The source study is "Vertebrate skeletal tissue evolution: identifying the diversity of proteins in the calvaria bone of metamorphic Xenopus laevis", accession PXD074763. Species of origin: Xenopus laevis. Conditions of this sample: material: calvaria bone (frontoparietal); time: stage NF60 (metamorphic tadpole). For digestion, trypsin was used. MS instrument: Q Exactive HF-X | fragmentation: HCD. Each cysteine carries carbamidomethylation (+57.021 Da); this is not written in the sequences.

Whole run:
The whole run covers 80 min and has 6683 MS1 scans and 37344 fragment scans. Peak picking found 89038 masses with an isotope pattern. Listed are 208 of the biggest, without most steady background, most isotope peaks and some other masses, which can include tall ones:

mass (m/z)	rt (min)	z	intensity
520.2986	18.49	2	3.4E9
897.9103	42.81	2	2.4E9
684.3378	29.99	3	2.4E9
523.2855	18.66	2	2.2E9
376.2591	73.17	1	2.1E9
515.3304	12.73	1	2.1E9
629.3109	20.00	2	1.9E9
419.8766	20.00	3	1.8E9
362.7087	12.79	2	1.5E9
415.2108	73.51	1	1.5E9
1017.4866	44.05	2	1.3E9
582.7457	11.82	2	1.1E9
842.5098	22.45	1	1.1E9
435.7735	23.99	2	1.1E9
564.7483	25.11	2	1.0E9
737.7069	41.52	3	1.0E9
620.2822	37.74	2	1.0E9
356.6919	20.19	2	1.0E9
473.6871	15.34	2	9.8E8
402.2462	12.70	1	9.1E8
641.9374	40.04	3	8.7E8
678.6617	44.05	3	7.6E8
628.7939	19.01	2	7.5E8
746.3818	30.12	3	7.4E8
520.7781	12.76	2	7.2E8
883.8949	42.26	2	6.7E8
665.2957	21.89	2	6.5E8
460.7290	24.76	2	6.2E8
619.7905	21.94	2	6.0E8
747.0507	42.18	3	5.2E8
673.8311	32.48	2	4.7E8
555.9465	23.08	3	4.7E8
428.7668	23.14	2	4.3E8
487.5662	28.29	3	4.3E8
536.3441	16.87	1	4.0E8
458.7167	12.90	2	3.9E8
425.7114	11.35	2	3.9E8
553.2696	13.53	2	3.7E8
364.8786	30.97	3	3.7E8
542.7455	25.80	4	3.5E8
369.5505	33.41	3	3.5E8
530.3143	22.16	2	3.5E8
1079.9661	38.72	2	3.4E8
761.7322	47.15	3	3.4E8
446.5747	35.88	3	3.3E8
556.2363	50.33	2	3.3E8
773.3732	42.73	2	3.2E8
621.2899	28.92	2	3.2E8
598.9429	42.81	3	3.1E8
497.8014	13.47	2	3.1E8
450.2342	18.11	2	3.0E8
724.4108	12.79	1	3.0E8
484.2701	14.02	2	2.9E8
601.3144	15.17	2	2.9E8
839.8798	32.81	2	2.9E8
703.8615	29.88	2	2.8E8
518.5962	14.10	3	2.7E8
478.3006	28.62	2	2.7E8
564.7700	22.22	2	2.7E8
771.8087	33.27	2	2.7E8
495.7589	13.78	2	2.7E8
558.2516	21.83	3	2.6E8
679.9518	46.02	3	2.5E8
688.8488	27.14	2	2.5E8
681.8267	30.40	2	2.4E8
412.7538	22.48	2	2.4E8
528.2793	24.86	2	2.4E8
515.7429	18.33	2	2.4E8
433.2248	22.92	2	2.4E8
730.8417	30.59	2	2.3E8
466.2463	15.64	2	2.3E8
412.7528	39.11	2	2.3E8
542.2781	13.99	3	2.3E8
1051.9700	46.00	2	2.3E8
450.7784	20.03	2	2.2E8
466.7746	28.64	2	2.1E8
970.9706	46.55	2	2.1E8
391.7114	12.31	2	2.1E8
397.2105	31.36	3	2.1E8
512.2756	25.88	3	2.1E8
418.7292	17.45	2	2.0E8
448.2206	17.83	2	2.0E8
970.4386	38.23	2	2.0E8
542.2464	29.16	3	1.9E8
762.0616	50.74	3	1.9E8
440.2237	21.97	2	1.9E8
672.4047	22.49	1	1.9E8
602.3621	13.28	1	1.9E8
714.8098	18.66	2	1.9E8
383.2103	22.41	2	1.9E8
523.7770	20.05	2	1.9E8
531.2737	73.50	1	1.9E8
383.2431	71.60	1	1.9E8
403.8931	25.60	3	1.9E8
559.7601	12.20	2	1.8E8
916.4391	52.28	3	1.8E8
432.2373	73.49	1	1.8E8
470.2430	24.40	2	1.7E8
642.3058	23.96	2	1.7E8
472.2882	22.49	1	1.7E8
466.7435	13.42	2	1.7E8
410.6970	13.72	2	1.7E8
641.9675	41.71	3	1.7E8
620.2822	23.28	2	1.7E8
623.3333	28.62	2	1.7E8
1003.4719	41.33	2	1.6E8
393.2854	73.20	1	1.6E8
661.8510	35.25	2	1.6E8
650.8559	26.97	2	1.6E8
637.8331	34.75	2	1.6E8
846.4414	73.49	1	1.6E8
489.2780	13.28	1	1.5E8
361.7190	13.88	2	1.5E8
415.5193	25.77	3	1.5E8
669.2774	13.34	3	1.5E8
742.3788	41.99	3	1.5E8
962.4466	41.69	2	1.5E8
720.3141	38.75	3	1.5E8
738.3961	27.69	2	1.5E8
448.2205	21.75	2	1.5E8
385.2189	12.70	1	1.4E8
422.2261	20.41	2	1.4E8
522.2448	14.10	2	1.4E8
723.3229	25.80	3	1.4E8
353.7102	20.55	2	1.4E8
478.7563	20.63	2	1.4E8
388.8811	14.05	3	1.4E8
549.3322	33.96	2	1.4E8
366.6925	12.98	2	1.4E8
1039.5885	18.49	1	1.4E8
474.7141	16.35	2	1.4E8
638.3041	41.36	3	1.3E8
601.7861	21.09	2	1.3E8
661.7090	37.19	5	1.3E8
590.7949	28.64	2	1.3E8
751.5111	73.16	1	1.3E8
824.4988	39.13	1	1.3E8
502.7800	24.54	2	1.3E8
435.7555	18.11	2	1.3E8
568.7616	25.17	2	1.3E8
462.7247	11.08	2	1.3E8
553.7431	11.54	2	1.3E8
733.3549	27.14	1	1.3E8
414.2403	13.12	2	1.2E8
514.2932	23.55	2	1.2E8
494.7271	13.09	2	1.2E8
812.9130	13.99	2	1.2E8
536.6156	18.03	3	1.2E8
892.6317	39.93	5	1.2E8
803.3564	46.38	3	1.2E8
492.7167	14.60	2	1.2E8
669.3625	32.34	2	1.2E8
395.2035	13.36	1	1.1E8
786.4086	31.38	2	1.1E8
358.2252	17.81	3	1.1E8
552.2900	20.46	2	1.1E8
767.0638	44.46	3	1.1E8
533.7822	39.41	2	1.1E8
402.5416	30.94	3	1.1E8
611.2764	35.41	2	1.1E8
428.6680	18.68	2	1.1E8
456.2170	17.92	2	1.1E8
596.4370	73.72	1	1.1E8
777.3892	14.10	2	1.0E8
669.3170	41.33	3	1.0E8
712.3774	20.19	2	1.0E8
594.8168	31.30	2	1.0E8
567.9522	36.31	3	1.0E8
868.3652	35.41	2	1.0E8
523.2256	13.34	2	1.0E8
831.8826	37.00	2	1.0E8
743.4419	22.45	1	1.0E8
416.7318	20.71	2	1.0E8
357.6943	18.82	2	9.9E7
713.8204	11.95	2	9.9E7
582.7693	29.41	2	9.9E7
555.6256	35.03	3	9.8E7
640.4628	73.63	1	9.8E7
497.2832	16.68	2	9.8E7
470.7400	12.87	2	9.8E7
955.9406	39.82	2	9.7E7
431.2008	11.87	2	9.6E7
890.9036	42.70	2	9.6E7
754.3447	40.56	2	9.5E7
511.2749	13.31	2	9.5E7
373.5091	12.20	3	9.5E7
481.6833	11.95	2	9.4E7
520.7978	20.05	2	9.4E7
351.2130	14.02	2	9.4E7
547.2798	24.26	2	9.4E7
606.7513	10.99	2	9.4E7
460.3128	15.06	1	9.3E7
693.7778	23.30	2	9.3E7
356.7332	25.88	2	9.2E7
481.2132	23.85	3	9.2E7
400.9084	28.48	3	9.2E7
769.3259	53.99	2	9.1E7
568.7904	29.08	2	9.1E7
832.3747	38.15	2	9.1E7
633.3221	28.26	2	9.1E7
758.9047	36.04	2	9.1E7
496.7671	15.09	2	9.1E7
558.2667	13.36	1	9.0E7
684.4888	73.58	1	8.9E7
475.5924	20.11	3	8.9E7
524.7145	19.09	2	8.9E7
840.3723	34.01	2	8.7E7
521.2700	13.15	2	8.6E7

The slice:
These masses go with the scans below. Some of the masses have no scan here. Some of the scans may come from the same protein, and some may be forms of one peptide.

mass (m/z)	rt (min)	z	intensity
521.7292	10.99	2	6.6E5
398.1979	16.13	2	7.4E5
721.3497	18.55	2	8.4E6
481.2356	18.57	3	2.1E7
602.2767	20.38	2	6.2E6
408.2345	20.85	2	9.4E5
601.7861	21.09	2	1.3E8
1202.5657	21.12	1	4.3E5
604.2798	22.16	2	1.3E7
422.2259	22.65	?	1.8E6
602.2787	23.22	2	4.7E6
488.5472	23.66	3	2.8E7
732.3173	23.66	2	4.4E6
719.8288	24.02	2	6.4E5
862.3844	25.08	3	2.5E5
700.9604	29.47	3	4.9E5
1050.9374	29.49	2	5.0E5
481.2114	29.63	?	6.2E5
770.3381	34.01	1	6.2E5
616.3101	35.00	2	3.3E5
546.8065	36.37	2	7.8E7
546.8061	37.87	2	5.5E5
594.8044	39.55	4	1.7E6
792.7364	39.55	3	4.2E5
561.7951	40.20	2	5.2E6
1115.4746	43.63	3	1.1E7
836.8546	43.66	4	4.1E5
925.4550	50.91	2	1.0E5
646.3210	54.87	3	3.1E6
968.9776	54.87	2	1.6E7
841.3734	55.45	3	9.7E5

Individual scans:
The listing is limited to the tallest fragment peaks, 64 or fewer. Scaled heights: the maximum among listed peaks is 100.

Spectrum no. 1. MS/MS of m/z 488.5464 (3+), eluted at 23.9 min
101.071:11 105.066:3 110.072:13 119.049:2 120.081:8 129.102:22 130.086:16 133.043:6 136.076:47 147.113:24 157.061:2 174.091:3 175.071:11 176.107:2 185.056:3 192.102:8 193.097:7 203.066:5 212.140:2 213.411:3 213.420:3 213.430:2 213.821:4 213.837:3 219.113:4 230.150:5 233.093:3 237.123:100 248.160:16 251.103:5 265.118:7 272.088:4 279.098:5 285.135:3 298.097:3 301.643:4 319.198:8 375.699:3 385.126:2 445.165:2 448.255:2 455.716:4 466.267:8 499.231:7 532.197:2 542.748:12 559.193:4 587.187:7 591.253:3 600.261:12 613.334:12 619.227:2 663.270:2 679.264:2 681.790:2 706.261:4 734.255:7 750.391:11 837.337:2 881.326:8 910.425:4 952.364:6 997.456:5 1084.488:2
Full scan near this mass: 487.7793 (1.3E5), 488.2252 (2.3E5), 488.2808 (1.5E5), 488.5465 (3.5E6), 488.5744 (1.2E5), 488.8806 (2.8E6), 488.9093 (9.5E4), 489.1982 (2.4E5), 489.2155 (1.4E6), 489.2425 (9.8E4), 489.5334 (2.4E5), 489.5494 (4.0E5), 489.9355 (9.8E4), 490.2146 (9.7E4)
Peak labels:
- 110.07: Imm-H
- 120.08: Imm-F
- 129.10: y1-H2O
- 130.09: y1-NH3
- 133.04: Imm-C(cam)
- 136.08: Imm-Y
- 147.11: y1
- 157.06: int(SS-H2O)
- 175.07: int(SS)
- 185.06: int(DS-H2O)
- 203.07: int(DS)
- 219.11: int(FA)
- 230.15: y2-H2O
- 237.12: a2
- 248.16: y2
- 251.10: int(YD-CO)
- 265.12: b2
- 279.10: int(YD)
- 285.14: int(HF)
- 298.10: int(CH)
- 319.20: y3
- 375.70: y6++
- 385.13: int(SCH)
- 445.17: int(CHF)
- 448.26: y4-H2O
- 455.72: y7++
- 466.27: y4
- 499.23: y8++
- 532.20: int(SCHF)
- 542.75: y9++
- 591.25: y10-H2O++
- 600.26: y10++
- 613.33: y5
- 681.79: y11++
- 750.39: y6
- 910.43: y7
- 997.46: y8
- 1084.49: y9
Hits: {"TYDSSCHFFATK": "99%"}

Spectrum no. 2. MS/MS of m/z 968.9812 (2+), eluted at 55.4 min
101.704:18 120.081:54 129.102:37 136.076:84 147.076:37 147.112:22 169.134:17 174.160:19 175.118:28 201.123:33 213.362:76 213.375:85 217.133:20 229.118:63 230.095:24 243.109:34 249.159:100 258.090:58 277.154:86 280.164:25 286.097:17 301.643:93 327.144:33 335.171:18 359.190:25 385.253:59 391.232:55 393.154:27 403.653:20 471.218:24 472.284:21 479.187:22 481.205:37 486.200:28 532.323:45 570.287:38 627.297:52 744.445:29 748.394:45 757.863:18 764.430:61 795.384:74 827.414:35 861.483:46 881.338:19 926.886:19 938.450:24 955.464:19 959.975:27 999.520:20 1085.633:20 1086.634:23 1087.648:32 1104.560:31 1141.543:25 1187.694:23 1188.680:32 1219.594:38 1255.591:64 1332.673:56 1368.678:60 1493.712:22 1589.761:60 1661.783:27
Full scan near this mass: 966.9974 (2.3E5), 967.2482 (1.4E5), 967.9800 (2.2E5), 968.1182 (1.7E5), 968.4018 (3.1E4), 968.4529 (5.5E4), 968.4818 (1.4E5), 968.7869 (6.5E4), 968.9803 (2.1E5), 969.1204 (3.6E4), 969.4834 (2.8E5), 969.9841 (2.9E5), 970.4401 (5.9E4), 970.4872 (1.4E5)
Peak labels:
- 120.08: Imm-F
- 136.08: Imm-Y
- 175.12: y1
- 249.16: a2
- 277.15: b2
- 385.25: y3
- 486.20: int(PCLD)
- 532.32: y4
- 748.39: y6
- 795.38: y13++
- 861.48: y7
- 959.98: precursor-H2O++
- 1104.56: y9
- 1219.59: y10
- 1332.67: y11
- 1589.76: y13
Hits: {"YIAPCLDNELSEFPLR": "99%"}
Apparently also in the isolation window: DLAGNVINWQSLSYETK (2+, m/z 969.48): y1 147.11, b2 229.12, b5 471.22, b6 570.29, y5 627.30, y7 827.41, y8 955.46, y9 1141.54, y10 1255.59, y11 1368.68

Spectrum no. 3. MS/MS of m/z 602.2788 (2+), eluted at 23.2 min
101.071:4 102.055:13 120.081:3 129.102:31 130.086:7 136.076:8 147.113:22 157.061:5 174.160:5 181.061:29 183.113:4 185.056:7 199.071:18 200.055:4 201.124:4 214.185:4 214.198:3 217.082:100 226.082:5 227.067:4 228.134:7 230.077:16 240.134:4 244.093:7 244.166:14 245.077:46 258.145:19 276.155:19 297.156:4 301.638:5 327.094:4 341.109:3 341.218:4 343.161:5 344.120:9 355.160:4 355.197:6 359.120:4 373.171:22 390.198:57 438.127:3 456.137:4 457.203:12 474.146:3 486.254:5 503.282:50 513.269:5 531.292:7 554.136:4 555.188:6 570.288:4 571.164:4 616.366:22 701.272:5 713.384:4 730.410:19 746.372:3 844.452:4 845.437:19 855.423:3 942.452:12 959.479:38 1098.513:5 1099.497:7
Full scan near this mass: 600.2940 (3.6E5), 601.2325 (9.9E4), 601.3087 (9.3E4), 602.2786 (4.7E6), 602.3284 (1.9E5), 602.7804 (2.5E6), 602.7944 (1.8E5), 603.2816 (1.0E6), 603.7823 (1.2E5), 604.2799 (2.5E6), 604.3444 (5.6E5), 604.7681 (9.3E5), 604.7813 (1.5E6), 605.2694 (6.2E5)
Peak labels:
- 102.06: Imm-E
- 129.10: y1-H2O
- 130.09: y1-NH3
- 147.11: y1
- 217.08: a2
- 226.08: int(EN-H2O)
- 227.07: b2-H2O
- 228.13: int(NL)
- 230.08: int(NN(deam))
- 244.09: int(EN)
- 245.08: b2
- 258.15: y2-H2O
- 276.16: y2
- 341.11: b3-H2O
- 341.22: int(NLL)
- 343.16: int(N(deam)NL)
- 344.12: int(NN(deam)N)
- 359.12: b3
- 373.17: y3-NH3
- 390.20: y3
- 456.14: b4-H2O
- 457.20: int(NN(deam)NL)
- 474.15: b4
- 486.25: y4-NH3
- 503.28: y4
- 571.16: b5-NH3
- 616.37: y5
- 701.27: b6
- 713.38: y6-NH3
- 730.41: y6
- 845.44: y7
- 942.45: y8-NH3
- 959.48: y8
Hits: {"DENN(deam)NLLNEK": "98%"}

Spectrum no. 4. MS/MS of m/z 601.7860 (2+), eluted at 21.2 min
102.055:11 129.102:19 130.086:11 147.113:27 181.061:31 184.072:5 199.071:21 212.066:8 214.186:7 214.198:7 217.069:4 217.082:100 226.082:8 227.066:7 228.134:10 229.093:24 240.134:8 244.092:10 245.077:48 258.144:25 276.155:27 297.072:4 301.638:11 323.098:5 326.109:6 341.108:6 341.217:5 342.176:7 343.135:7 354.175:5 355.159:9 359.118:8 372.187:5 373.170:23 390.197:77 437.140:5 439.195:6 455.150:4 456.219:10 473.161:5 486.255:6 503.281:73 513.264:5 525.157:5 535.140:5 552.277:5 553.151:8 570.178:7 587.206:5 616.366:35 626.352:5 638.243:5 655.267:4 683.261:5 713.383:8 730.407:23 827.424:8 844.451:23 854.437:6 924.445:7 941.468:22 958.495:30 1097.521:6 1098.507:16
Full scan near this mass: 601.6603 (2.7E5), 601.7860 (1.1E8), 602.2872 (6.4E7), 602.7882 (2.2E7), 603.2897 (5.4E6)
Relative to scan 3, this peptide measures about 0.99 Da lighter. Shared peaks include that scan's b2, b3, y1, y2, y3, y4, y5 and y6. Moved by the same mass: scan 3's b4 to 473.16, y7 to 844.45, y8 to 958.50.
Peak labels:
- 102.06: Imm-E
- 129.10: y1-H2O
- 130.09: y1-NH3
- 147.11: y1
- 217.08: a2
- 226.08: int(EN-H2O)
- 227.07: b2-H2O
- 228.13: int(NL)
- 229.09: int(NN)
- 244.09: int(EN)
- 245.08: b2
- 258.14: y2-H2O
- 276.16: y2
- 341.11: b3-H2O
- 341.22: int(NLL)
- 342.18: int(NNL)
- 343.14: int(NNN)
- 359.12: b3
- 372.19: y3-H2O
- 373.17: y3-NH3
- 390.20: y3
- 455.15: b4-H2O
- 456.22: int(NNNL)
- 473.16: b4
- 486.26: y4-NH3
- 503.28: y4
- 570.18: b5-NH3
- 587.21: b5
- 616.37: y5
- 683.26: b6-NH3
- 713.38: y6-NH3
- 730.41: y6
- 827.42: y7-NH3
- 844.45: y7
- 941.47: y8-NH3
- 958.50: y8
Hits: {"DENNNLLNEK": "99%"}

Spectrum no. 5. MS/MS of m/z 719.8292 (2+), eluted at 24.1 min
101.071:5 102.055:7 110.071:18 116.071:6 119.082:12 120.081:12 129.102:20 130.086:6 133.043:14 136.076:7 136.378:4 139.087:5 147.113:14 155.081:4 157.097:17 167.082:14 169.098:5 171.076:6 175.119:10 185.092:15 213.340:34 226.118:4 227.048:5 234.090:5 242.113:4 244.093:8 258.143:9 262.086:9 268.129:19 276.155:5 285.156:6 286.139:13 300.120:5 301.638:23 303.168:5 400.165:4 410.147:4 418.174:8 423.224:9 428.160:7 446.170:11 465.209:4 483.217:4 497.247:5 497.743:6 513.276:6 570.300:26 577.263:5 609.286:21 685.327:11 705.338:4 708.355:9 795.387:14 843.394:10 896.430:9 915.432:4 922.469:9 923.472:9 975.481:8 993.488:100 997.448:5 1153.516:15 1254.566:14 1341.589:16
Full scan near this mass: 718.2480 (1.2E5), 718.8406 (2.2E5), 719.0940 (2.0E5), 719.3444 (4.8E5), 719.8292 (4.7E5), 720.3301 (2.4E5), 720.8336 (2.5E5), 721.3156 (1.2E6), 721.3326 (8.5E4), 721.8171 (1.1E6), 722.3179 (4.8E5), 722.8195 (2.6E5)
Peak labels:
- 102.06: Imm-E
- 120.08: Imm-F
- 129.10: y1-H2O
- 130.09: y1-NH3
- 133.04: Imm-C(cam)
- 147.11: y1
- 157.10: a2
- 167.08: b2-H2O
- 185.09: b2
- 234.09: int(TC-CO)
- 258.14: a3
- 262.09: int(TC)
- 268.13: b3-H2O
- 276.16: y2
- 286.14: b3
- 418.17: a4
- 423.22: y3
- 428.16: b4-H2O
- 446.17: b4
- 497.25: y9++
- 577.26: y10++
- 609.29: y5
- 708.36: y6
- 795.39: y7
- 896.43: y8
- 975.48: y9-H2O
- 993.49: y9
- 1153.52: y10
- 1254.57: y11
- 1341.59: y12
Hits: {"PSTCPTSVGEFEK": "99%"}

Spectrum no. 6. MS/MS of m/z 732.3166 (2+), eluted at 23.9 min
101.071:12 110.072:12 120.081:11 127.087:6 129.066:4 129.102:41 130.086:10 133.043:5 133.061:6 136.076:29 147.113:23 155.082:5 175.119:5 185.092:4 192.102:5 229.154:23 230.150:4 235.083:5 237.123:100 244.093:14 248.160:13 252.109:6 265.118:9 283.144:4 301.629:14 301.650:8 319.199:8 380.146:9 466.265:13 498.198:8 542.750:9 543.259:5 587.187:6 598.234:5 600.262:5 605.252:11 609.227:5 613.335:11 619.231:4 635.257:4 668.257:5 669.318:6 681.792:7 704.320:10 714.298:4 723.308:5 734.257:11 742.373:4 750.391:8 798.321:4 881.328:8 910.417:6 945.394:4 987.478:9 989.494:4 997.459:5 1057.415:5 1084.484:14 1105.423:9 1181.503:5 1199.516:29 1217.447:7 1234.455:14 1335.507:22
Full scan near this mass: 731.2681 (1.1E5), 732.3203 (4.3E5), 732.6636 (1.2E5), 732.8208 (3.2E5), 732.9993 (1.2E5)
Same neutral mass as scan 1, at another charge and at about the same time. The peaks in common include scan 1's y5, y6, y7, y8, y9, y9++, y10++ and y11++.
Peak labels:
- 110.07: Imm-H
- 120.08: Imm-F
- 129.10: y1-H2O
- 130.09: y1-NH3
- 133.04: Imm-C(cam)
- 136.08: Imm-Y
- 147.11: y1
- 230.15: y2-H2O
- 237.12: a2
- 248.16: y2
- 265.12: b2
- 319.20: y3
- 380.15: b3
- 466.27: y4
- 542.75: y9++
- 600.26: y10++
- 613.34: y5
- 681.79: y11++
- 723.31: precursor-H2O++
- 750.39: y6
- 910.42: y7
- 997.46: y8
- 1084.48: y9
- 1181.50: y10-H2O
- 1199.52: y10
Hits: {"TYDSSCHFFATK": "99%"}

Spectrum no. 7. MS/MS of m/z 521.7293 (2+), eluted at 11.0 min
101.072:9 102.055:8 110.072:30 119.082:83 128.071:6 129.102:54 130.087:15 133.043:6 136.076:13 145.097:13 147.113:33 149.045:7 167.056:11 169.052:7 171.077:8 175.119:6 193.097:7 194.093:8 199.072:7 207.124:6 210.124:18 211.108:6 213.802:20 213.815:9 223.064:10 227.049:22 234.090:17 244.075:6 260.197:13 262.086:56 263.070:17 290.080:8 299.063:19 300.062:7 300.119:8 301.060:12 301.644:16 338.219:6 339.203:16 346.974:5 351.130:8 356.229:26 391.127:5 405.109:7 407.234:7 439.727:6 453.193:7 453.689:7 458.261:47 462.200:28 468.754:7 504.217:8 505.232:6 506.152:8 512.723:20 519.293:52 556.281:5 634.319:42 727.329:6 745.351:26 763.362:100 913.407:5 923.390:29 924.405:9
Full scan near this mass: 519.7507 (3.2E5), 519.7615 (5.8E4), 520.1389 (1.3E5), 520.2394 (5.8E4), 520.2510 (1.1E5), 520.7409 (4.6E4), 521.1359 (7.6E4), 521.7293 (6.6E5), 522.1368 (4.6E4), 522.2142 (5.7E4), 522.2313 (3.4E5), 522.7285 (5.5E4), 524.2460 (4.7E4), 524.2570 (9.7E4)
Peak labels: none
Hits: none found

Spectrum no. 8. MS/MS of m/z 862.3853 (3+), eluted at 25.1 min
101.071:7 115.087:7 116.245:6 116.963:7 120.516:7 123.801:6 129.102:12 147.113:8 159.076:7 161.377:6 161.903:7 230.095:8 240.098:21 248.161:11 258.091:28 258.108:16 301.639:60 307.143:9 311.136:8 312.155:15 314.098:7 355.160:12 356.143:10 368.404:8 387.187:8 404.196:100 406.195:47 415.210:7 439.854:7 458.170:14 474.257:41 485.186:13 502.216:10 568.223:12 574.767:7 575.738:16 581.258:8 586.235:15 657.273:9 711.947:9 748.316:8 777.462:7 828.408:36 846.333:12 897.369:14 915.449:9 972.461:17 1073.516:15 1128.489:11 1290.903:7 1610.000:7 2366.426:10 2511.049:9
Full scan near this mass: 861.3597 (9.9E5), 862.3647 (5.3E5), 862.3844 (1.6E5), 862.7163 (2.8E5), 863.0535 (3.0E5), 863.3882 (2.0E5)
Peak labels:
- 101.07: Imm-Q
- 129.10: y1-H2O
- 147.11: y1
- 240.10: b2-H2O
- 248.16: y2
- 258.11: b2
- 311.14: b3-H2O
- 312.16: int(PVD)
- 355.16: int(PQE)
- 356.14: int(PEE)
- 406.20: y7-NH3++
- 474.26: y4
- 485.19: int(PEEE)
- 581.26: int(PQEPE)
- 586.24: int(PEEET)
- 828.41: y7
- 915.45: y8
- 972.46: y9
- 1073.52: y10
Hits: {"EQAPEEETPVDESATGSPQEPETK": "90%"}

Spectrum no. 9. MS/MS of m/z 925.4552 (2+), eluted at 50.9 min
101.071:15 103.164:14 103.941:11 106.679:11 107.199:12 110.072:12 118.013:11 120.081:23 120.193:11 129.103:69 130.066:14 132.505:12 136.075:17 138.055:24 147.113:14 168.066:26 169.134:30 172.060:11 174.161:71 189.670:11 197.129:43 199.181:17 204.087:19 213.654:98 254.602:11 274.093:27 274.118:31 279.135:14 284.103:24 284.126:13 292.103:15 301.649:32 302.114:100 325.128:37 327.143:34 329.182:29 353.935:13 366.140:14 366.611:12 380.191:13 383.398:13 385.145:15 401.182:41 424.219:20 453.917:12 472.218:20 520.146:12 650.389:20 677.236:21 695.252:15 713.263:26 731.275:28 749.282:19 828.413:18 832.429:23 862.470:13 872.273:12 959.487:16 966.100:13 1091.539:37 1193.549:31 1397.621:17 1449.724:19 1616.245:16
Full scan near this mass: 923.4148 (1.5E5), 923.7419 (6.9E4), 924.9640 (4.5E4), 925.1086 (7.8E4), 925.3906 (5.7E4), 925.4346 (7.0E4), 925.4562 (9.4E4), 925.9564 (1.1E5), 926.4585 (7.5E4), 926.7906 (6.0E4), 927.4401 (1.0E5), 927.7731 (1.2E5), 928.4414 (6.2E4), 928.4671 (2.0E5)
Peak labels:
- 129.10: y1-H2O
- 136.08: Imm-Y
- 147.11: y1
- 274.12: a2
- 284.10: b2-H2O
- 302.11: b2
- 401.18: b3
- 424.22: y3
- 472.22: b4
- 650.39: y5
- 862.47: y7
- 959.49: y8-NH3
- 1091.54: y9
- 1449.72: y13
Hits: {"DWVASTVDNPDLINYK": "99%"}

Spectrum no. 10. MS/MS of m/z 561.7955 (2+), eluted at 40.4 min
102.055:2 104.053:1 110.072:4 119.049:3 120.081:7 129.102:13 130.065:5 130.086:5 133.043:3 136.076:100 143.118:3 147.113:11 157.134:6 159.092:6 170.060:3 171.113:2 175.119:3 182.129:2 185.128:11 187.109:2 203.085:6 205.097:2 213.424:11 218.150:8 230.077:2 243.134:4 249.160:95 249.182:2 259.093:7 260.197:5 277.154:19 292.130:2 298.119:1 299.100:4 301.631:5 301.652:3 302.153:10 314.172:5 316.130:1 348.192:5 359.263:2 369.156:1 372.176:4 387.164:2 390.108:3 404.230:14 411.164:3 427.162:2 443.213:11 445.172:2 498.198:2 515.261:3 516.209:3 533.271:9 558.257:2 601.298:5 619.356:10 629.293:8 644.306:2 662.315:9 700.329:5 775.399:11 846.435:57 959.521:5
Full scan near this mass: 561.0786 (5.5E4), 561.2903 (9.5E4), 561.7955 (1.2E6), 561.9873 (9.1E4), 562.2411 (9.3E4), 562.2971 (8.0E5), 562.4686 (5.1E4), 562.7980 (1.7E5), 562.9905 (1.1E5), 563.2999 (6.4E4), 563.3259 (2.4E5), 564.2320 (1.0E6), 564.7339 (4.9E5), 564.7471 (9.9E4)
Peak labels:
- 102.06: Imm-E
- 129.10: y1-H2O
- 130.09: y1-NH3
- 136.08: Imm-Y
- 147.11: y1
- 157.13: int(IA-CO)
- 159.09: Imm-W
- 185.13: int(IA)
- 218.15: y2
- 243.13: int(LE)
- 249.16: a2
- 259.09: int(EE)
- 277.15: b2
- 298.12: int(EW-H2O)
- 314.17: int(ALE)
- 316.13: int(EW)
- 348.19: b3
- 369.16: int(EWA-H2O)
- 372.18: int(LEE)
- 387.16: int(EWA)
- 404.23: y3
- 427.16: int(EEW-H2O)
- 443.21: int(ALEE)
- 445.17: int(EEW)
- 515.26: y4-H2O
- 516.21: int(EEWA)
- 533.27: y4
- 558.26: int(LEEW)
- 644.31: y5-H2O
- 662.32: y5
- 775.40: y6
- 846.44: y7
- 959.52: y8
Hits: {"YIALEEWAK": "99%"}

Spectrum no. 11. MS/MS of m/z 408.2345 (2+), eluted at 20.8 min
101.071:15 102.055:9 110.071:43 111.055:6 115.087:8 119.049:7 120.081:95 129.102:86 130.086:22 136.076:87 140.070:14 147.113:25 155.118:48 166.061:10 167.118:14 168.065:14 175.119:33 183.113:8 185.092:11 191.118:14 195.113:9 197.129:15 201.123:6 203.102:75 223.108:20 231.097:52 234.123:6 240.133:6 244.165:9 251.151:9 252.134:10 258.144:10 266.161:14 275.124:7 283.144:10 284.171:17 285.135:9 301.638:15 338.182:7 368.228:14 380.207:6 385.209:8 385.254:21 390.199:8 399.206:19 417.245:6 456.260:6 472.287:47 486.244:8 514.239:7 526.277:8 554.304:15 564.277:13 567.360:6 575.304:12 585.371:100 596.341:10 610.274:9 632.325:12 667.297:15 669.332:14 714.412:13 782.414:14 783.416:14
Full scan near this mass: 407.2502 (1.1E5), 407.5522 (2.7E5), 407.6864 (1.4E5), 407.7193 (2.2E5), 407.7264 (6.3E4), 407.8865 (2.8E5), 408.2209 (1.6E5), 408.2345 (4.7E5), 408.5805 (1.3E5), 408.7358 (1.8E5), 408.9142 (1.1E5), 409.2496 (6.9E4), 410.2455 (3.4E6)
Peak labels:
- 102.06: Imm-E
- 175.12: y1
- 203.10: a2
- 231.10: b2
- 368.23: y3-NH3
- 385.25: y3
- 472.29: y4
- 567.36: y5-H2O
- 585.37: y5
- 714.41: y6
Hits: {"TELSPLR": "99%"}

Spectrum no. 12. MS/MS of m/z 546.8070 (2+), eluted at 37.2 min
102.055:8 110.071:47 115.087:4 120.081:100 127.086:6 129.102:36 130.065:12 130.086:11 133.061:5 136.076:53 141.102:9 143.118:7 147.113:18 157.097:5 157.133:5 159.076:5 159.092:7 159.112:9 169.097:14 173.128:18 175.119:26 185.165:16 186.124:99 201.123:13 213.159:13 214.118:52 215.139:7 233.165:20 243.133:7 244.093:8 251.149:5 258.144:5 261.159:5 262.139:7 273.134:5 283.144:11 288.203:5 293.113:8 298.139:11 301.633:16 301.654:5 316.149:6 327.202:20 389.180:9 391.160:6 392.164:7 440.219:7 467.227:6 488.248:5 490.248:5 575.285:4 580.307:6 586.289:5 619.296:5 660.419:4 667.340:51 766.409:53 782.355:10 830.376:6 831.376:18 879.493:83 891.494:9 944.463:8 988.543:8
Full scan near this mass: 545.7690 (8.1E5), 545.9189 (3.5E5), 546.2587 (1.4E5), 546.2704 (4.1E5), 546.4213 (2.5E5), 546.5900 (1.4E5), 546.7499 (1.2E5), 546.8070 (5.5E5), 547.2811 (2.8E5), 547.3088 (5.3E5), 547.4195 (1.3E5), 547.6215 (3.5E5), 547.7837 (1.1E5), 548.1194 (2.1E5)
Peak labels:
- 102.06: Imm-E
- 136.08: Imm-Y
- 173.13: int(SL-CO)
- 175.12: y1
- 185.17: int(VL-CO)
- 186.12: a2
- 201.12: int(SL)
- 213.16: int(VL)
- 214.12: b2
- 293.11: int(YE)
- 327.20: b3
- 467.23: y3
- 580.31: y4
- 667.34: y5
- 766.41: y6
- 879.49: y7
Hits: {"NVLVSLYER": "99%"}

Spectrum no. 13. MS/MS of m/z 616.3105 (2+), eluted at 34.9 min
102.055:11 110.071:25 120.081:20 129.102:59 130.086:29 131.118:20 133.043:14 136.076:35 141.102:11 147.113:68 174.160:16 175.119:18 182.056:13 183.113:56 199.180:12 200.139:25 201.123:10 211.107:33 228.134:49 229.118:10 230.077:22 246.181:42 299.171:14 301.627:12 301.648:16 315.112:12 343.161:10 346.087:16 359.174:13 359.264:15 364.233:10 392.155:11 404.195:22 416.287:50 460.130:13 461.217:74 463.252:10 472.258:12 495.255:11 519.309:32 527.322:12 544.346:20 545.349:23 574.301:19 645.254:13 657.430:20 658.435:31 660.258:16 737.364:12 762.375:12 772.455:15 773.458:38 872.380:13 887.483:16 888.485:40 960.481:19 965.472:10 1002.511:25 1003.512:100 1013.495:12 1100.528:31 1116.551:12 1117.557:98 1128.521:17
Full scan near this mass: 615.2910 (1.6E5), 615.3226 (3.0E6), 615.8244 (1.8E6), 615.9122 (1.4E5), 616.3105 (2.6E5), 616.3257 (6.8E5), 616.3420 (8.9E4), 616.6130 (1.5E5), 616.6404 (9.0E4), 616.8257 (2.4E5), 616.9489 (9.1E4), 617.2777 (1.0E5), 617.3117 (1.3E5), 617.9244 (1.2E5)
Peak labels:
- 110.07: Imm-H
- 129.10: y1-H2O
- 130.09: y1-NH3
- 133.04: Imm-C(cam)
- 136.08: Imm-Y
- 147.11: y1
- 315.11: int(GPC)
- 404.20: y3
- 461.22: y4
- 495.26: b4
- 574.30: y5
- 737.36: y6
- 965.47: y8
- 1100.53: y9-H2O
Hits: {"LH(ox)LDYIGPCK": "75%"}

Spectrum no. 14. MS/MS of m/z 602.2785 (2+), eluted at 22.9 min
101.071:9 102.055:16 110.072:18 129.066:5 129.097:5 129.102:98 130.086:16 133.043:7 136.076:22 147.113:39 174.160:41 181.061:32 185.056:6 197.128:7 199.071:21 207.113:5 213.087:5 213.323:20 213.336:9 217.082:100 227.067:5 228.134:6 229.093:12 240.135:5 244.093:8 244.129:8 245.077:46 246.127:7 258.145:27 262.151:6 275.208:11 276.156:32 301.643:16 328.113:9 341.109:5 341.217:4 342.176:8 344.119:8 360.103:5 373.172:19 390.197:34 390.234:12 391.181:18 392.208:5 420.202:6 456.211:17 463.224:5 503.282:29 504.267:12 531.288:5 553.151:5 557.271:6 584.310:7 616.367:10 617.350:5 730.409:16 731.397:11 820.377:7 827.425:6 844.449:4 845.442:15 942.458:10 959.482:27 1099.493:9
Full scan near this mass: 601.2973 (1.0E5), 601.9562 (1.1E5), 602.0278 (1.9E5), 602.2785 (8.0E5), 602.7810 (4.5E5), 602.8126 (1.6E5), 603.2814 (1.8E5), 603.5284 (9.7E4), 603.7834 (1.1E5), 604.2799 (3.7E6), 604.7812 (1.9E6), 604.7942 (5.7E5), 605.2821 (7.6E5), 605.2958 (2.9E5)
Peak labels:
- 102.06: Imm-E
- 129.10: y1-H2O
- 130.09: y1-NH3
- 147.11: y1
- 217.08: a2
- 227.07: b2-H2O
- 228.13: int(NL)
- 229.09: int(NN)
- 244.09: int(NE)
- 245.08: b2
- 258.15: y2-H2O
- 276.16: y2
- 341.22: int(NLL)
- 342.18: int(NNL)
- 344.12: int(N(deam)NN)
- 360.10: b3
- 373.17: y3-NH3
- 390.20: y3
- 503.28: y4
- 616.37: y5
- 730.41: y6
- 827.43: y7-NH3
- 844.45: y7
- 942.46: y8-NH3
- 959.48: y8
Hits: {"DEN(deam)NNLLNEK": "50%", "DENN(deam)NLLNEK": "30%", "DENNN(deam)LLNEK": "10%", "DENNNLLN(deam)EK": "5%"}

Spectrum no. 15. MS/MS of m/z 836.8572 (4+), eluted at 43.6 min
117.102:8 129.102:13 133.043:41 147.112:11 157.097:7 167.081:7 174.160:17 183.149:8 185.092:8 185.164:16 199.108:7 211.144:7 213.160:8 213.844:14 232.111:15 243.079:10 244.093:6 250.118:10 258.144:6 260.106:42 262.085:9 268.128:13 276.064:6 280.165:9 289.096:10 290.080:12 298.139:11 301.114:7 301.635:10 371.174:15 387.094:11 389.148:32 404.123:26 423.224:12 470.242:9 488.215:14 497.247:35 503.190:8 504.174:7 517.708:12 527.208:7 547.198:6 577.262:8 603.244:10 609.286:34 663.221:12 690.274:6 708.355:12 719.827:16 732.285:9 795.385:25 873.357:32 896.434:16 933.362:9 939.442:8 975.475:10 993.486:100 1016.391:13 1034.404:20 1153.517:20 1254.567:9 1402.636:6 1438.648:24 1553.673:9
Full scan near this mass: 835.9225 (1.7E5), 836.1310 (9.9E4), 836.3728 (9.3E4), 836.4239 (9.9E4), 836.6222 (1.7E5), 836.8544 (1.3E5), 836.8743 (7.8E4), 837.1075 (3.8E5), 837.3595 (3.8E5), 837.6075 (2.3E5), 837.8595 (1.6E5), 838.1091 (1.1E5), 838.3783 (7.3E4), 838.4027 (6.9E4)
Against scan 5, this peptide measures about 1905.76 Da heavier. The peaks in common include scan 5's y6, y7, y8, y9, y9++, y10, y10++ and y11.
Peak labels:
- 129.10: y1-H2O
- 133.04: Imm-C(cam)
- 147.11: y1
- 157.10: int(VG)
- 167.08: int(PS-H2O)
- 183.15: int(PL-CO)
- 185.09: int(PS)
- 199.11: int(TP)
- 211.14: int(PL)
- 232.11: a2
- 244.09: int(QD)
- 258.14: y2-H2O
- 260.11: b2
- 262.09: int(TC)
- 289.10: int(CQ)
- 290.08: int(CE)
- 371.17: int(PLC)
- 389.15: b3
- 404.12: int(CQD)
- 423.22: y3
- 470.24: int(PLCV)
- 488.22: b4
- 497.25: y9++
- 503.19: int(VCQD)
- 504.17: int(CEVD)
- 577.26: y10++
- 603.24: b5
- 609.29: y5
- 708.36: y6
- 719.83: y13++
- 732.29: b6
- 795.39: y7
- 896.43: y8
- 933.36: b8
- 975.48: y9-H2O
- 993.49: y9
- 1016.39: b9-H2O
- 1034.40: b9
- 1153.52: y10
- 1254.57: y11
- 1438.65: y13
- 1553.67: y14
Hits: {"VCEVDESNTPLCVCQDPSTCPTSVGEFEK": "99%"}

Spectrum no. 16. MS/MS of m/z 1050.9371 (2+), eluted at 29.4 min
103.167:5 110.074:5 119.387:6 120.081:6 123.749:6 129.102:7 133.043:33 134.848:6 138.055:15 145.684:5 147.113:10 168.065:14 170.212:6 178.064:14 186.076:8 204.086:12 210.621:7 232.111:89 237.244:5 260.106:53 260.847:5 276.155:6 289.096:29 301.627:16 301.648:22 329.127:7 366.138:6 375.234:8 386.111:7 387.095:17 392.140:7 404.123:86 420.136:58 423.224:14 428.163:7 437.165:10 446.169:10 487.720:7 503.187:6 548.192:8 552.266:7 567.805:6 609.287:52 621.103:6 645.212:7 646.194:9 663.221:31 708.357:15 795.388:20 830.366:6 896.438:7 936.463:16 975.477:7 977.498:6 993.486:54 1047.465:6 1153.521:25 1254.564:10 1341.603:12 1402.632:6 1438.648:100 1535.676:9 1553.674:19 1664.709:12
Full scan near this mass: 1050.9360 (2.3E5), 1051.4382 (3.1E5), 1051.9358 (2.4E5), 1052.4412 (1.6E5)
Relative to scan 5, this peptide measures about 662.22 Da heavier. Recurring here: that scan's y5, y6, y7, y8, y9, y10, y11 and y12.
Peak labels:
- 120.08: Imm-F
- 129.10: y1-H2O
- 133.04: a1
- 147.11: y1
- 232.11: a2
- 260.11: b2
- 276.16: y2
- 289.10: int(CQ)
- 392.14: a3
- 404.12: int(CQD)
- 420.14: b3
- 423.22: y3
- 446.17: int(PSTC)
- 503.19: int(VCQD)
- 548.19: b4
- 552.27: y4
- 609.29: y5
- 645.21: b5-H2O
- 646.19: b5-NH3
- 663.22: b5
- 708.36: y6
- 795.39: y7
- 896.44: y8
- 975.48: y9-H2O
- 993.49: y9
- 1153.52: y10
- 1254.56: y11
- 1341.60: y12
- 1438.65: y13
- 1535.68: y14-H2O
- 1553.67: y14
- 1664.71: y15-NH3
Hits: {"CVCQDPSTCPTSVGEFEK": "99%"}

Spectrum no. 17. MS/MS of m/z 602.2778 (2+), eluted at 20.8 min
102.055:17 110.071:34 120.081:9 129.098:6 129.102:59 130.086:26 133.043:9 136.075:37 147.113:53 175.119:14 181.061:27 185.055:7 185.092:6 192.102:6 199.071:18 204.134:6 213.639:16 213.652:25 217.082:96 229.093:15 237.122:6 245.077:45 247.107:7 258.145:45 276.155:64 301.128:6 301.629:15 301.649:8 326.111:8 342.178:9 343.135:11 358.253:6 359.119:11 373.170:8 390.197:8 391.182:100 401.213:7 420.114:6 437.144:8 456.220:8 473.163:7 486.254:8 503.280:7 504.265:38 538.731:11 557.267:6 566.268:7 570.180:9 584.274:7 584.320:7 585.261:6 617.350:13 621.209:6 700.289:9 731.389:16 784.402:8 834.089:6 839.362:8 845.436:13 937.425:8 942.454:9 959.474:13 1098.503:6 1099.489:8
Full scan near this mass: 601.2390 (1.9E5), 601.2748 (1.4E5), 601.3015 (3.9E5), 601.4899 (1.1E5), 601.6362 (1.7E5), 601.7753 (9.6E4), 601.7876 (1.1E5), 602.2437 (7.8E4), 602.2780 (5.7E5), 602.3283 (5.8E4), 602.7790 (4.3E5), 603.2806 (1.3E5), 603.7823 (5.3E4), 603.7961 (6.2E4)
Same precursor as scan 3, but 2 min earlier. A modification may sit on another residue here, which would move the fragments between the two sites. The peaks in common include that scan's b2, b3, y1, y2, y7 and y8.
Peak labels:
- 102.06: Imm-E
- 129.10: y1-H2O
- 130.09: y1-NH3
- 147.11: y1
- 217.08: a2
- 229.09: int(NN)
- 245.08: b2
- 258.15: y2-H2O
- 276.16: y2
- 342.18: int(NNL)
- 343.14: int(NNN)
- 359.12: b3
- 373.17: y3-H2O
- 391.18: y3
- 456.22: int(NNNL)
- 473.16: b4
- 486.25: y4-H2O
- 504.27: y4
- 570.18: b5-NH3
- 617.35: y5
- 700.29: b6
- 731.39: y6
- 845.44: y7
- 942.45: y8-NH3
- 959.47: y8
Hits: {"DENNNLLN(deam)EK": "99%"}

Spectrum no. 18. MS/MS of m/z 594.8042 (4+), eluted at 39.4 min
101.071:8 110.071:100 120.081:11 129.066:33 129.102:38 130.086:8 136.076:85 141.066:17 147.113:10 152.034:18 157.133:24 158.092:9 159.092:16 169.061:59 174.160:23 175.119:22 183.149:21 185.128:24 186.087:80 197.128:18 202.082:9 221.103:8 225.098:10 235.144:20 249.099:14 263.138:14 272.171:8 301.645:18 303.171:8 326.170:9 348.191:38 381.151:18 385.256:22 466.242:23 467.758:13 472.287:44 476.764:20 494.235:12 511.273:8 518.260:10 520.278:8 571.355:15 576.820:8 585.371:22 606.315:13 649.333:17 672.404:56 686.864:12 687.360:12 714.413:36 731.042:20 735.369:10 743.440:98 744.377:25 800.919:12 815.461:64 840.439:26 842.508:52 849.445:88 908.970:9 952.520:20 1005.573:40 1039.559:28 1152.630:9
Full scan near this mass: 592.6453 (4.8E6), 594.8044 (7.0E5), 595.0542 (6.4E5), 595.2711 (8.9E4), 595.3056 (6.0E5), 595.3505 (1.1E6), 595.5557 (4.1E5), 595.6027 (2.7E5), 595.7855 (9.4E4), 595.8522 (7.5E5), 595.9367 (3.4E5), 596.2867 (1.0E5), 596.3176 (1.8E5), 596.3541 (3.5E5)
Relative to scan 11, this peptide measures about 1560.73 Da heavier. The peaks in common include that scan's y1, y3, y4, y5 and y6.
Peak labels:
- 101.07: Imm-Q
- 110.07: Imm-H
- 136.08: Imm-Y
- 158.09: a2
- 169.06: b2-NH3
- 175.12: y1
- 186.09: b2
- 225.10: int(SH)
- 326.17: int(PID)
- 381.15: int(DQH)
- 385.26: y3
- 467.76: y8-H2O++
- 472.29: y4
- 476.76: y8++
- 494.24: int(LDQH)
- 511.27: y9-H2O++
- 520.28: y9++
- 576.82: y10++
- 585.37: y5
- 686.86: y12++
- 687.36: y12++ isotope
- 714.41: y6
- 731.04: y19+++
- 735.37: y13-H2O++
- 744.38: y13++
- 800.92: y14++
- 815.46: y7
- 840.44: y15-H2O++
- 849.45: y15++
- 908.97: y16-H2O++
- 952.52: y8
- 1039.56: y9
- 1152.63: y10
Hits: {"GQLDQHPIDGYLSHTELSPLR": "99%"}

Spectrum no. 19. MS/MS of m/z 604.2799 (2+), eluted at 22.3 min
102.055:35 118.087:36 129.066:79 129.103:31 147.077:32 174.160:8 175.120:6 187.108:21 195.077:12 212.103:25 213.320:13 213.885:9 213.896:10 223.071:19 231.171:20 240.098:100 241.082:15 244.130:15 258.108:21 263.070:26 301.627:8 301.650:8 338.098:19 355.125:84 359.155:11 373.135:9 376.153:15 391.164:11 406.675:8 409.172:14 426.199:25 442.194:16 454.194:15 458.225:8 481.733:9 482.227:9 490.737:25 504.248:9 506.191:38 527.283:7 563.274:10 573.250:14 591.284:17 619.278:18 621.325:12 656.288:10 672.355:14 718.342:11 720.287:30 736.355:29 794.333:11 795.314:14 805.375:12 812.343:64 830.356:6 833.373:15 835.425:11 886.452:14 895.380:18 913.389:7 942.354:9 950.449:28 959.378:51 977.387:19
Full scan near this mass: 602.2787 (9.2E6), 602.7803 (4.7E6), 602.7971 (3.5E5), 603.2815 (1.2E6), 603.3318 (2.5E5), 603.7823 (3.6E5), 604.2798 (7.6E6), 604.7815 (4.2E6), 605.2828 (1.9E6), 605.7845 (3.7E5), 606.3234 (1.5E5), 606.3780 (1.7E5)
Peak labels:
- 102.06: a1
- 118.09: y1
- 231.17: y2
- 240.10: b2-H2O
- 241.08: b2-NH3
- 244.13: int(DK)
- 258.11: b2
- 263.07: int(DM(ox))
- 355.13: b3-H2O
- 359.16: int(DKD)
- 373.14: b3
- 376.15: int(DM(ox)I)
- 391.16: int(KDM(ox))
- 406.68: b7-H2O++
- 454.19: b4-H2O
- 458.23: int(DVDK)
- 504.25: int(KDM(ox)I)
- 506.19: int(DKDM(ox))
- 621.33: y5
- 672.36: y6-CH4SO
- 718.34: y6-H2O
- 736.36: y6
- 812.34: b7-H2O
- 830.36: b7
- 835.43: y7
- 886.45: y8-CH4SO
- 913.39: b8-CH4SO
- 950.45: y8
- 959.38: b8-H2O
- 977.39: b8
Hits: {"EQDVDKDM(ox)IV": "99%"}

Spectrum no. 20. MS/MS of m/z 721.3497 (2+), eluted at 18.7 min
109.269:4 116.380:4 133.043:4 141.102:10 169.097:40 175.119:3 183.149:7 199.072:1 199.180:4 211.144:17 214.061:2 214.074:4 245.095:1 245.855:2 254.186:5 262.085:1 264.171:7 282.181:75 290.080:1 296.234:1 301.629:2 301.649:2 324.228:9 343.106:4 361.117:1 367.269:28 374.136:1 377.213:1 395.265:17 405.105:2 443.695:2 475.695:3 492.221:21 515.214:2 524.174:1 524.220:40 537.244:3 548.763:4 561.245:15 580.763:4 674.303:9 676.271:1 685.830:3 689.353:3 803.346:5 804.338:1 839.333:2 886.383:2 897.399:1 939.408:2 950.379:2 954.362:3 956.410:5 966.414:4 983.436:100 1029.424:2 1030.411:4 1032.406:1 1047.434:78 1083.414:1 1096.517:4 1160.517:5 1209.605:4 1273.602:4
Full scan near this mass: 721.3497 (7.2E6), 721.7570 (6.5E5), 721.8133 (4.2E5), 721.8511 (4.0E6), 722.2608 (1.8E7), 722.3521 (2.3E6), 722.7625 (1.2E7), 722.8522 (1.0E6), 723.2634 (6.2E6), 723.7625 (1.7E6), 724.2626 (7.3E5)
Peak labels:
- 133.04: Imm-C(cam)
- 141.10: a2
- 169.10: b2
- 175.12: y1
- 183.15: int(PL-CO)
- 211.14: int(PL)
- 245.10: int(PM(ox))
- 254.19: a3
- 262.09: int(CT)
- 264.17: b3-H2O
- 282.18: b3
- 324.23: int(PLI)
- 367.27: a4
- 374.14: int(PM(ox)E)
- 377.21: y3
- 395.27: b4
- 443.70: y7-CH4SO++
- 475.70: y7++
- 492.22: y8-CH4SO++
- 515.21: y8-H2O++
- 524.22: y8++
- 537.24: y4
- 548.76: y9-CH4SO++
- 580.76: y9++
- 674.30: y5
- 685.83: y11++
- 689.35: precursor-CH4SO++
- 803.35: y6
- 886.38: y7-CH4SO
- 950.38: y7
- 983.44: y8-CH4SO
- 1029.42: y8-H2O
- 1030.41: y8-NH3
- 1047.43: y8
- 1096.52: y9-CH4SO
- 1160.52: y9
- 1209.61: y10-CH4SO
- 1273.60: y10
Hits: {"APLIPM(ox)EHCTTR": "99%"}
Apparently also in the isolation window: EACEDYDPCER (2+, m/z 722.26): b3 361.12, y4 561.25, y5 676.27, y6 839.33, y7 954.36

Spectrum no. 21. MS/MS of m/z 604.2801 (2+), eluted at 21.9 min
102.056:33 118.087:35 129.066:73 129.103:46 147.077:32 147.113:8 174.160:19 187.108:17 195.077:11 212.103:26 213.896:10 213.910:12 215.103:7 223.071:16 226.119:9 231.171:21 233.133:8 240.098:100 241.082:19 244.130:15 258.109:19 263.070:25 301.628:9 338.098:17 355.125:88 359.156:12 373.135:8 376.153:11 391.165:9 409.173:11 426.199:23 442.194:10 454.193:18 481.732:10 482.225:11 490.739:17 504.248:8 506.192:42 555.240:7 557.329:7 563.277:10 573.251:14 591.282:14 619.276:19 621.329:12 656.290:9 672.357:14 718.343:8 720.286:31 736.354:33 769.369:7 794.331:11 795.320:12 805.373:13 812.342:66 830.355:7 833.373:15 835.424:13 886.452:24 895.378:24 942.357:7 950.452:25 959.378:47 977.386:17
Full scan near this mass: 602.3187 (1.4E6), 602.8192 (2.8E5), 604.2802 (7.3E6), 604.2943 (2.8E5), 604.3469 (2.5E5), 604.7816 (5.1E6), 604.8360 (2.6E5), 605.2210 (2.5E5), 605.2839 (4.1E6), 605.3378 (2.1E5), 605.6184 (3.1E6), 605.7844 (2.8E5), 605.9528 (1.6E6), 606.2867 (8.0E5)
The same precursor as scan 19 and at about the same time. The peaks in common include scan 19's b7, b8, y1, y2, y5, y6, y7 and y8.
Peak labels:
- 102.06: a1
- 118.09: y1
- 187.11: int(DV-CO)
- 215.10: int(DV)
- 231.17: y2
- 240.10: b2-H2O
- 241.08: b2-NH3
- 244.13: int(DK)
- 258.11: b2
- 263.07: int(DM(ox))
- 355.13: b3-H2O
- 359.16: int(DKD)
- 373.14: b3
- 376.15: int(DM(ox)I)
- 391.17: int(KDM(ox))
- 454.19: b4-H2O
- 504.25: int(KDM(ox)I)
- 506.19: int(DKDM(ox))
- 557.33: y5-CH4SO
- 621.33: y5
- 672.36: y6-CH4SO
- 718.34: y6-H2O
- 736.35: y6
- 812.34: b7-H2O
- 830.36: b7
- 835.42: y7
- 886.45: y8-CH4SO
- 950.45: y8
- 959.38: b8-H2O
- 977.39: b8
Hits: {"EQDVDKDM(ox)IV": "99%"}

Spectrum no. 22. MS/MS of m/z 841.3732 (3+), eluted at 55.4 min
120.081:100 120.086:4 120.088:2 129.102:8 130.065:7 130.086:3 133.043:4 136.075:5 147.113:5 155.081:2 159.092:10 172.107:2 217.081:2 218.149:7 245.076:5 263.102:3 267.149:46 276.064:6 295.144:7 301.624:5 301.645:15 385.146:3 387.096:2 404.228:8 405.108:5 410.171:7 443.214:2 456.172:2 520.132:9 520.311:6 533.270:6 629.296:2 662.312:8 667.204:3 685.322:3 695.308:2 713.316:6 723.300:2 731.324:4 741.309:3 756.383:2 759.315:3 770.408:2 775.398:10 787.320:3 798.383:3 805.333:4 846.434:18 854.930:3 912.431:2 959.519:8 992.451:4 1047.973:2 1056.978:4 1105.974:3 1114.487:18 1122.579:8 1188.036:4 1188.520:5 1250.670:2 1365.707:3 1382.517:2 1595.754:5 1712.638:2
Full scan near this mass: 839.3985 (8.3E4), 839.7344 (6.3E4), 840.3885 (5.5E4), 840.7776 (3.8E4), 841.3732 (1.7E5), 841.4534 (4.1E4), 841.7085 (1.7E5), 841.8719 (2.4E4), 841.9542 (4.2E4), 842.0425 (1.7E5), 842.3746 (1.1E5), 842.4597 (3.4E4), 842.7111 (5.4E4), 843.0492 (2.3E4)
Relative to scan 10, the neutral mass is about 1399.52 Da heavier. Recurring here: scan 10's y1, y2, y3, y4, y5, y6, y7 and y8.
Peak labels:
- 120.08: Imm-F
- 129.10: y1-H2O
- 130.09: y1-NH3
- 133.04: Imm-C(cam)
- 136.08: Imm-Y
- 147.11: y1
- 159.09: Imm-W
- 217.08: int(DE-CO)
- 218.15: y2
- 245.08: int(DE)
- 263.10: int(FD)
- 267.15: a2
- 276.06: int(CD)
- 295.14: b2
- 387.10: int(DEC-H2O)
- 404.23: y3
- 405.11: int(DEC)
- 410.17: b3
- 443.21: int(ALEE)
- 520.13: int(DECD)
- 533.27: y4
- 662.31: y5
- 775.40: y6
- 798.38: y13++
- 846.43: y7
- 854.93: y14++
- 912.43: y15++
- 959.52: y8
- 992.45: y16++
- 1047.97: y17-H2O++
- 1056.98: y17++
- 1105.97: y18-NH3++
- 1114.49: y18++
- 1122.58: y9
- 1250.67: y10
- 1365.71: y11
- 1382.52: b11-H2O
- 1595.75: y13
Hits: {"FFDECDIDDDKYIALEEWAK": "99%"}

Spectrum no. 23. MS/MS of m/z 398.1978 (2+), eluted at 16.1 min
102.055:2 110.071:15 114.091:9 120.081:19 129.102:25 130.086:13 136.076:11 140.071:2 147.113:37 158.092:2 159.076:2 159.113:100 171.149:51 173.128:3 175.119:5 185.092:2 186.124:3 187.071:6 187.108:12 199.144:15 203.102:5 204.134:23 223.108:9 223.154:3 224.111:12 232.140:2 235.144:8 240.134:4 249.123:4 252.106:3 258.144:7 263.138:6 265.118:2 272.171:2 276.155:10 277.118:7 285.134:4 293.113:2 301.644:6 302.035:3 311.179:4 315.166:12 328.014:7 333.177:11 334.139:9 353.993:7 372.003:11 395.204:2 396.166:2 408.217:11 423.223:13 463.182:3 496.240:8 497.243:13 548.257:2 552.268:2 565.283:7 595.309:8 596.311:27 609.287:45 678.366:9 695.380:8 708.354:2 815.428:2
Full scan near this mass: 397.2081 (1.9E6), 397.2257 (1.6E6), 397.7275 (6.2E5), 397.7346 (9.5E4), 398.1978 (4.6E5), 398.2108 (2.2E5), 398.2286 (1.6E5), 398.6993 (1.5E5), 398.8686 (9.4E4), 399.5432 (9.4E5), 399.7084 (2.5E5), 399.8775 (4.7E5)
Against scan 5, the neutral mass is about 643.26 Da lighter. The peaks in common include scan 5's y1, y2, y3, y5 and y6.
Peak labels:
- 102.06: Imm-E
- 120.08: Imm-F
- 129.10: y1-H2O
- 130.09: y1-NH3
- 147.11: y1
- 159.11: a2
- 187.11: b2
- 258.14: y2-H2O
- 276.16: y2
- 334.14: int(GEF)
- 423.22: y3
- 463.18: int(GEFE)
- 552.27: y4
- 609.29: y5
- 708.35: y6
Hits: {"SVGEFEK": "99%"}

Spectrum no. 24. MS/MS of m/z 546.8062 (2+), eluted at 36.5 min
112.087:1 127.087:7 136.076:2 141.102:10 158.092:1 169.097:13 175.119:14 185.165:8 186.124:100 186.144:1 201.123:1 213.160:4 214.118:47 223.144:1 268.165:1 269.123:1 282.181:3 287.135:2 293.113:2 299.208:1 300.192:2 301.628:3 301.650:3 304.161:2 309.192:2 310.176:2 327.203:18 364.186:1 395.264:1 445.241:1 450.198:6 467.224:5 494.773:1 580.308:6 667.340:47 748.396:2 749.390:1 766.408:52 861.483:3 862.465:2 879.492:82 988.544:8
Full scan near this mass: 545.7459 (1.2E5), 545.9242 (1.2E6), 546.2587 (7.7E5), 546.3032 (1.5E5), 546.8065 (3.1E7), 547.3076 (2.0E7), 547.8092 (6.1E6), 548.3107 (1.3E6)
The same precursor as scan 12. Recurring here: scan 12's b2, b3, y1, y3, y4, y5, y6 and y7.
Peak labels:
- 112.09: Imm-R-NH3
- 136.08: Imm-Y
- 158.09: y1-NH3
- 175.12: y1
- 185.17: int(VL-CO)
- 186.12: a2
- 201.12: int(SL)
- 213.16: int(VL)
- 214.12: b2
- 282.18: int(LVS-H2O)
- 287.14: y2-NH3
- 293.11: int(YE)
- 299.21: a3
- 300.19: int(LVS)
- 304.16: y2
- 309.19: b3-H2O
- 310.18: b3-NH3
- 327.20: b3
- 364.19: int(SLY)
- 450.20: y3-NH3
- 467.22: y3
- 580.31: y4
- 667.34: y5
- 748.40: y6-H2O
- 766.41: y6
- 861.48: y7-H2O
- 862.47: y7-NH3
- 879.49: y7
Hits: {"NVLVSLYER": "99%"}

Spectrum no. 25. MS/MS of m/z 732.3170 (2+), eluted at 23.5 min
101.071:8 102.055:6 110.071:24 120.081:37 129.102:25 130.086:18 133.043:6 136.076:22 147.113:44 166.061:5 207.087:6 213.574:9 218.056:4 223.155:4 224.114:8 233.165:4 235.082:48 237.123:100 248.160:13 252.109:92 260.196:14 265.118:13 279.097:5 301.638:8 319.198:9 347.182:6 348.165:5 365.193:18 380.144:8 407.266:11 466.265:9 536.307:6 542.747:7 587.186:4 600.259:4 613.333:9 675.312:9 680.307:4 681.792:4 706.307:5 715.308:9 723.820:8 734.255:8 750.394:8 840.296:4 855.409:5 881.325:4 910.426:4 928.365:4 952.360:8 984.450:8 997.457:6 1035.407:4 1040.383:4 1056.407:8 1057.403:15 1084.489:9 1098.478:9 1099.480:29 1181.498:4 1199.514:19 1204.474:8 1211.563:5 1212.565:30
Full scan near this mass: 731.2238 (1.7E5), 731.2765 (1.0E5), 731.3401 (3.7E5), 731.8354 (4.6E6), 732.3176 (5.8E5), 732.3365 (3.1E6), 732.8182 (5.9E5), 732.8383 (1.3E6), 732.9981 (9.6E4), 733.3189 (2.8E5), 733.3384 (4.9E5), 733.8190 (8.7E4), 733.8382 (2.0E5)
The same precursor as scan 6 and at about the same time. Recurring here: that scan's y6, y7, y8, y9, y9++, y10, y10++ and y11++.
Peak labels:
- 110.07: Imm-H
- 120.08: Imm-F
- 129.10: y1-H2O
- 130.09: y1-NH3
- 133.04: Imm-C(cam)
- 136.08: Imm-Y
- 147.11: y1
- 237.12: a2
- 248.16: y2
- 265.12: b2
- 279.10: int(YD)
- 319.20: y3
- 380.14: b3
- 466.27: y4
- 542.75: y9++
- 600.26: y10++
- 613.33: y5
- 681.79: y11++
- 750.39: y6
- 910.43: y7
- 997.46: y8
- 1084.49: y9
- 1181.50: y10-H2O
- 1199.51: y10
Hits: {"TYDSSCHFFATK": "99%"}
Apparently also in the isolation window: NHIDECSAEFLK (2+, m/z 731.84): b2 252.11, y2 260.20, b3 365.19, y3 407.27, y4 536.31, b9 1056.41, y9 1098.48, y10 1211.56

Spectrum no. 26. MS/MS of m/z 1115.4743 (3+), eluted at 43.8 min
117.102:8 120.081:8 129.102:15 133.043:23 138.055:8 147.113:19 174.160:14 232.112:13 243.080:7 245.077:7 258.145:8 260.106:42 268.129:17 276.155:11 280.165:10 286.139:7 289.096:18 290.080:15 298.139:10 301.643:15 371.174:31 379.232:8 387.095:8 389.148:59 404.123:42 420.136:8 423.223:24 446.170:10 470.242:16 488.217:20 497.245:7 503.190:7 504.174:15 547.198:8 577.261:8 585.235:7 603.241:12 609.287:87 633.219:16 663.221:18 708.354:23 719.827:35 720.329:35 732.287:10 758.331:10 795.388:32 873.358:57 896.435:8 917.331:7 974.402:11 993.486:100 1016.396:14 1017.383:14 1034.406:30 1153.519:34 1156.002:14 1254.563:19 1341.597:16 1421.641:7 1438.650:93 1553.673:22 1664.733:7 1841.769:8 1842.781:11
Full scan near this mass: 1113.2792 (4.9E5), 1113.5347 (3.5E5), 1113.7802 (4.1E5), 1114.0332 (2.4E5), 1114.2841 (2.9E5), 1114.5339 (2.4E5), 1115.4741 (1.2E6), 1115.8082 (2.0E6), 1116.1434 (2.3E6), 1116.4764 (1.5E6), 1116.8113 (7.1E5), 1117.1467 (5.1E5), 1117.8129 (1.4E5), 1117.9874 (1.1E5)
The same neutral mass as scan 15, at another charge and at about the same time. The peaks in common include that scan's y9, y9++, y10, y10++, y11, y13, y13++ and y14.
Peak labels:
- 120.08: Imm-F
- 129.10: y1-H2O
- 133.04: Imm-C(cam)
- 147.11: y1
- 232.11: a2
- 245.08: int(DE)
- 258.15: y2-H2O
- 260.11: b2
- 268.13: int(PST-H2O)
- 276.16: y2
- 286.14: int(PST)
- 289.10: int(CQ)
- 290.08: int(CE)
- 371.17: int(PLC)
- 389.15: b3
- 404.12: int(CQD)
- 420.14: int(CVC)
- 423.22: y3
- 446.17: int(PSTC)
- 470.24: int(PLCV)
- 488.22: b4
- 497.25: y9++
- 503.19: int(VCQD)
- 504.17: int(CEVD)
- 577.26: y10++
- 585.24: b5-H2O
- 603.24: b5
- 609.29: y5
- 708.35: y6
- 719.83: y13++
- 720.33: y13++ isotope
- 732.29: b6
- 758.33: int(PLCVCQ)
- 795.39: y7
- 896.44: y8
- 993.49: y9
- 1016.40: b9-H2O
- 1017.38: b9-NH3
- 1034.41: b9
- 1153.52: y10
- 1156.00: y20++
- 1254.56: y11
- 1341.60: y12
- 1438.65: y13
- 1553.67: y14
- 1841.77: y16
- 1842.78: y16 isotope
Hits: {"VCEVDESNTPLCVCQDPSTCPTSVGEFEK": "99%"}

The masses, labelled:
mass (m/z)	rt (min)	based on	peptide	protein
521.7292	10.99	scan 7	unassigned	-
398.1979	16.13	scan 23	SVGEFEK	sparc
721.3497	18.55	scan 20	APLIPM(ox)EHCTTR	sparc
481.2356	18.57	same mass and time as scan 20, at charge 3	APLIPM(ox)EHCTTR	sparc
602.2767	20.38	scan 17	DENNNLLN(deam)EK	sparc
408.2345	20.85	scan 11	TELSPLR	sparc
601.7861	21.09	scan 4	DENNNLLNEK	sparc
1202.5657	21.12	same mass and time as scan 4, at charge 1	DENNNLLNEK	sparc
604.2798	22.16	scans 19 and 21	EQDVDKDM(ox)IV	sparc
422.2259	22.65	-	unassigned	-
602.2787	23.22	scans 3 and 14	DENN(deam)NLLNEK	sparc
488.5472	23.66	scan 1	TYDSSCHFFATK	sparc
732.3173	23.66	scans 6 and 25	TYDSSCHFFATK	sparc
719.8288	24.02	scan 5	PSTCPTSVGEFEK	sparc
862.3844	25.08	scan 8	EQAPEEETPVDESATGSPQEPETK	marcksl1.L
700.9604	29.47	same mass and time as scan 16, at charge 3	CVCQDPSTCPTSVGEFEK	sparc
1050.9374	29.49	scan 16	CVCQDPSTCPTSVGEFEK	sparc
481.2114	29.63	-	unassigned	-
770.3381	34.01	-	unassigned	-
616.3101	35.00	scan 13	LH(ox)LDYIGPCK (uncertain)	sparc, if the peptide is right
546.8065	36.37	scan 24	NVLVSLYER	sparc
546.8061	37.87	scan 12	NVLVSLYER	sparc
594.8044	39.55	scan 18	GQLDQHPIDGYLSHTELSPLR	sparc
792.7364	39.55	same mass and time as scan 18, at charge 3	GQLDQHPIDGYLSHTELSPLR	sparc
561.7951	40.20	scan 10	YIALEEWAK	sparc
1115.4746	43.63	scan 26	VCEVDESNTPLCVCQDPSTCPTSVGEFEK	sparc
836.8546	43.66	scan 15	VCEVDESNTPLCVCQDPSTCPTSVGEFEK	sparc
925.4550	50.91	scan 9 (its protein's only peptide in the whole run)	DWVASTVDNPDLINYK	c6.L (rests on one peptide)
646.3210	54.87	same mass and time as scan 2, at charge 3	YIAPCLDNELSEFPLR	sparc
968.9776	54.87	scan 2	YIAPCLDNELSEFPLR	sparc
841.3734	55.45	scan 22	FFDECDIDDDKYIALEEWAK	sparc

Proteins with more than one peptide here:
- Scans 1, 2, 3, 4, 5, 6, 10, 11, 12, 14, 15, 16, 17, 18, 19, 20, 21, 22, 23, 24, 25 and 26: 14 peptides of SPARC (sparc, P36378). These scans cover residues 79-107, 115-126, 148-163, 170-188, 233-285 and 291-300 of its 300 residues. Scan 13 may belong here too.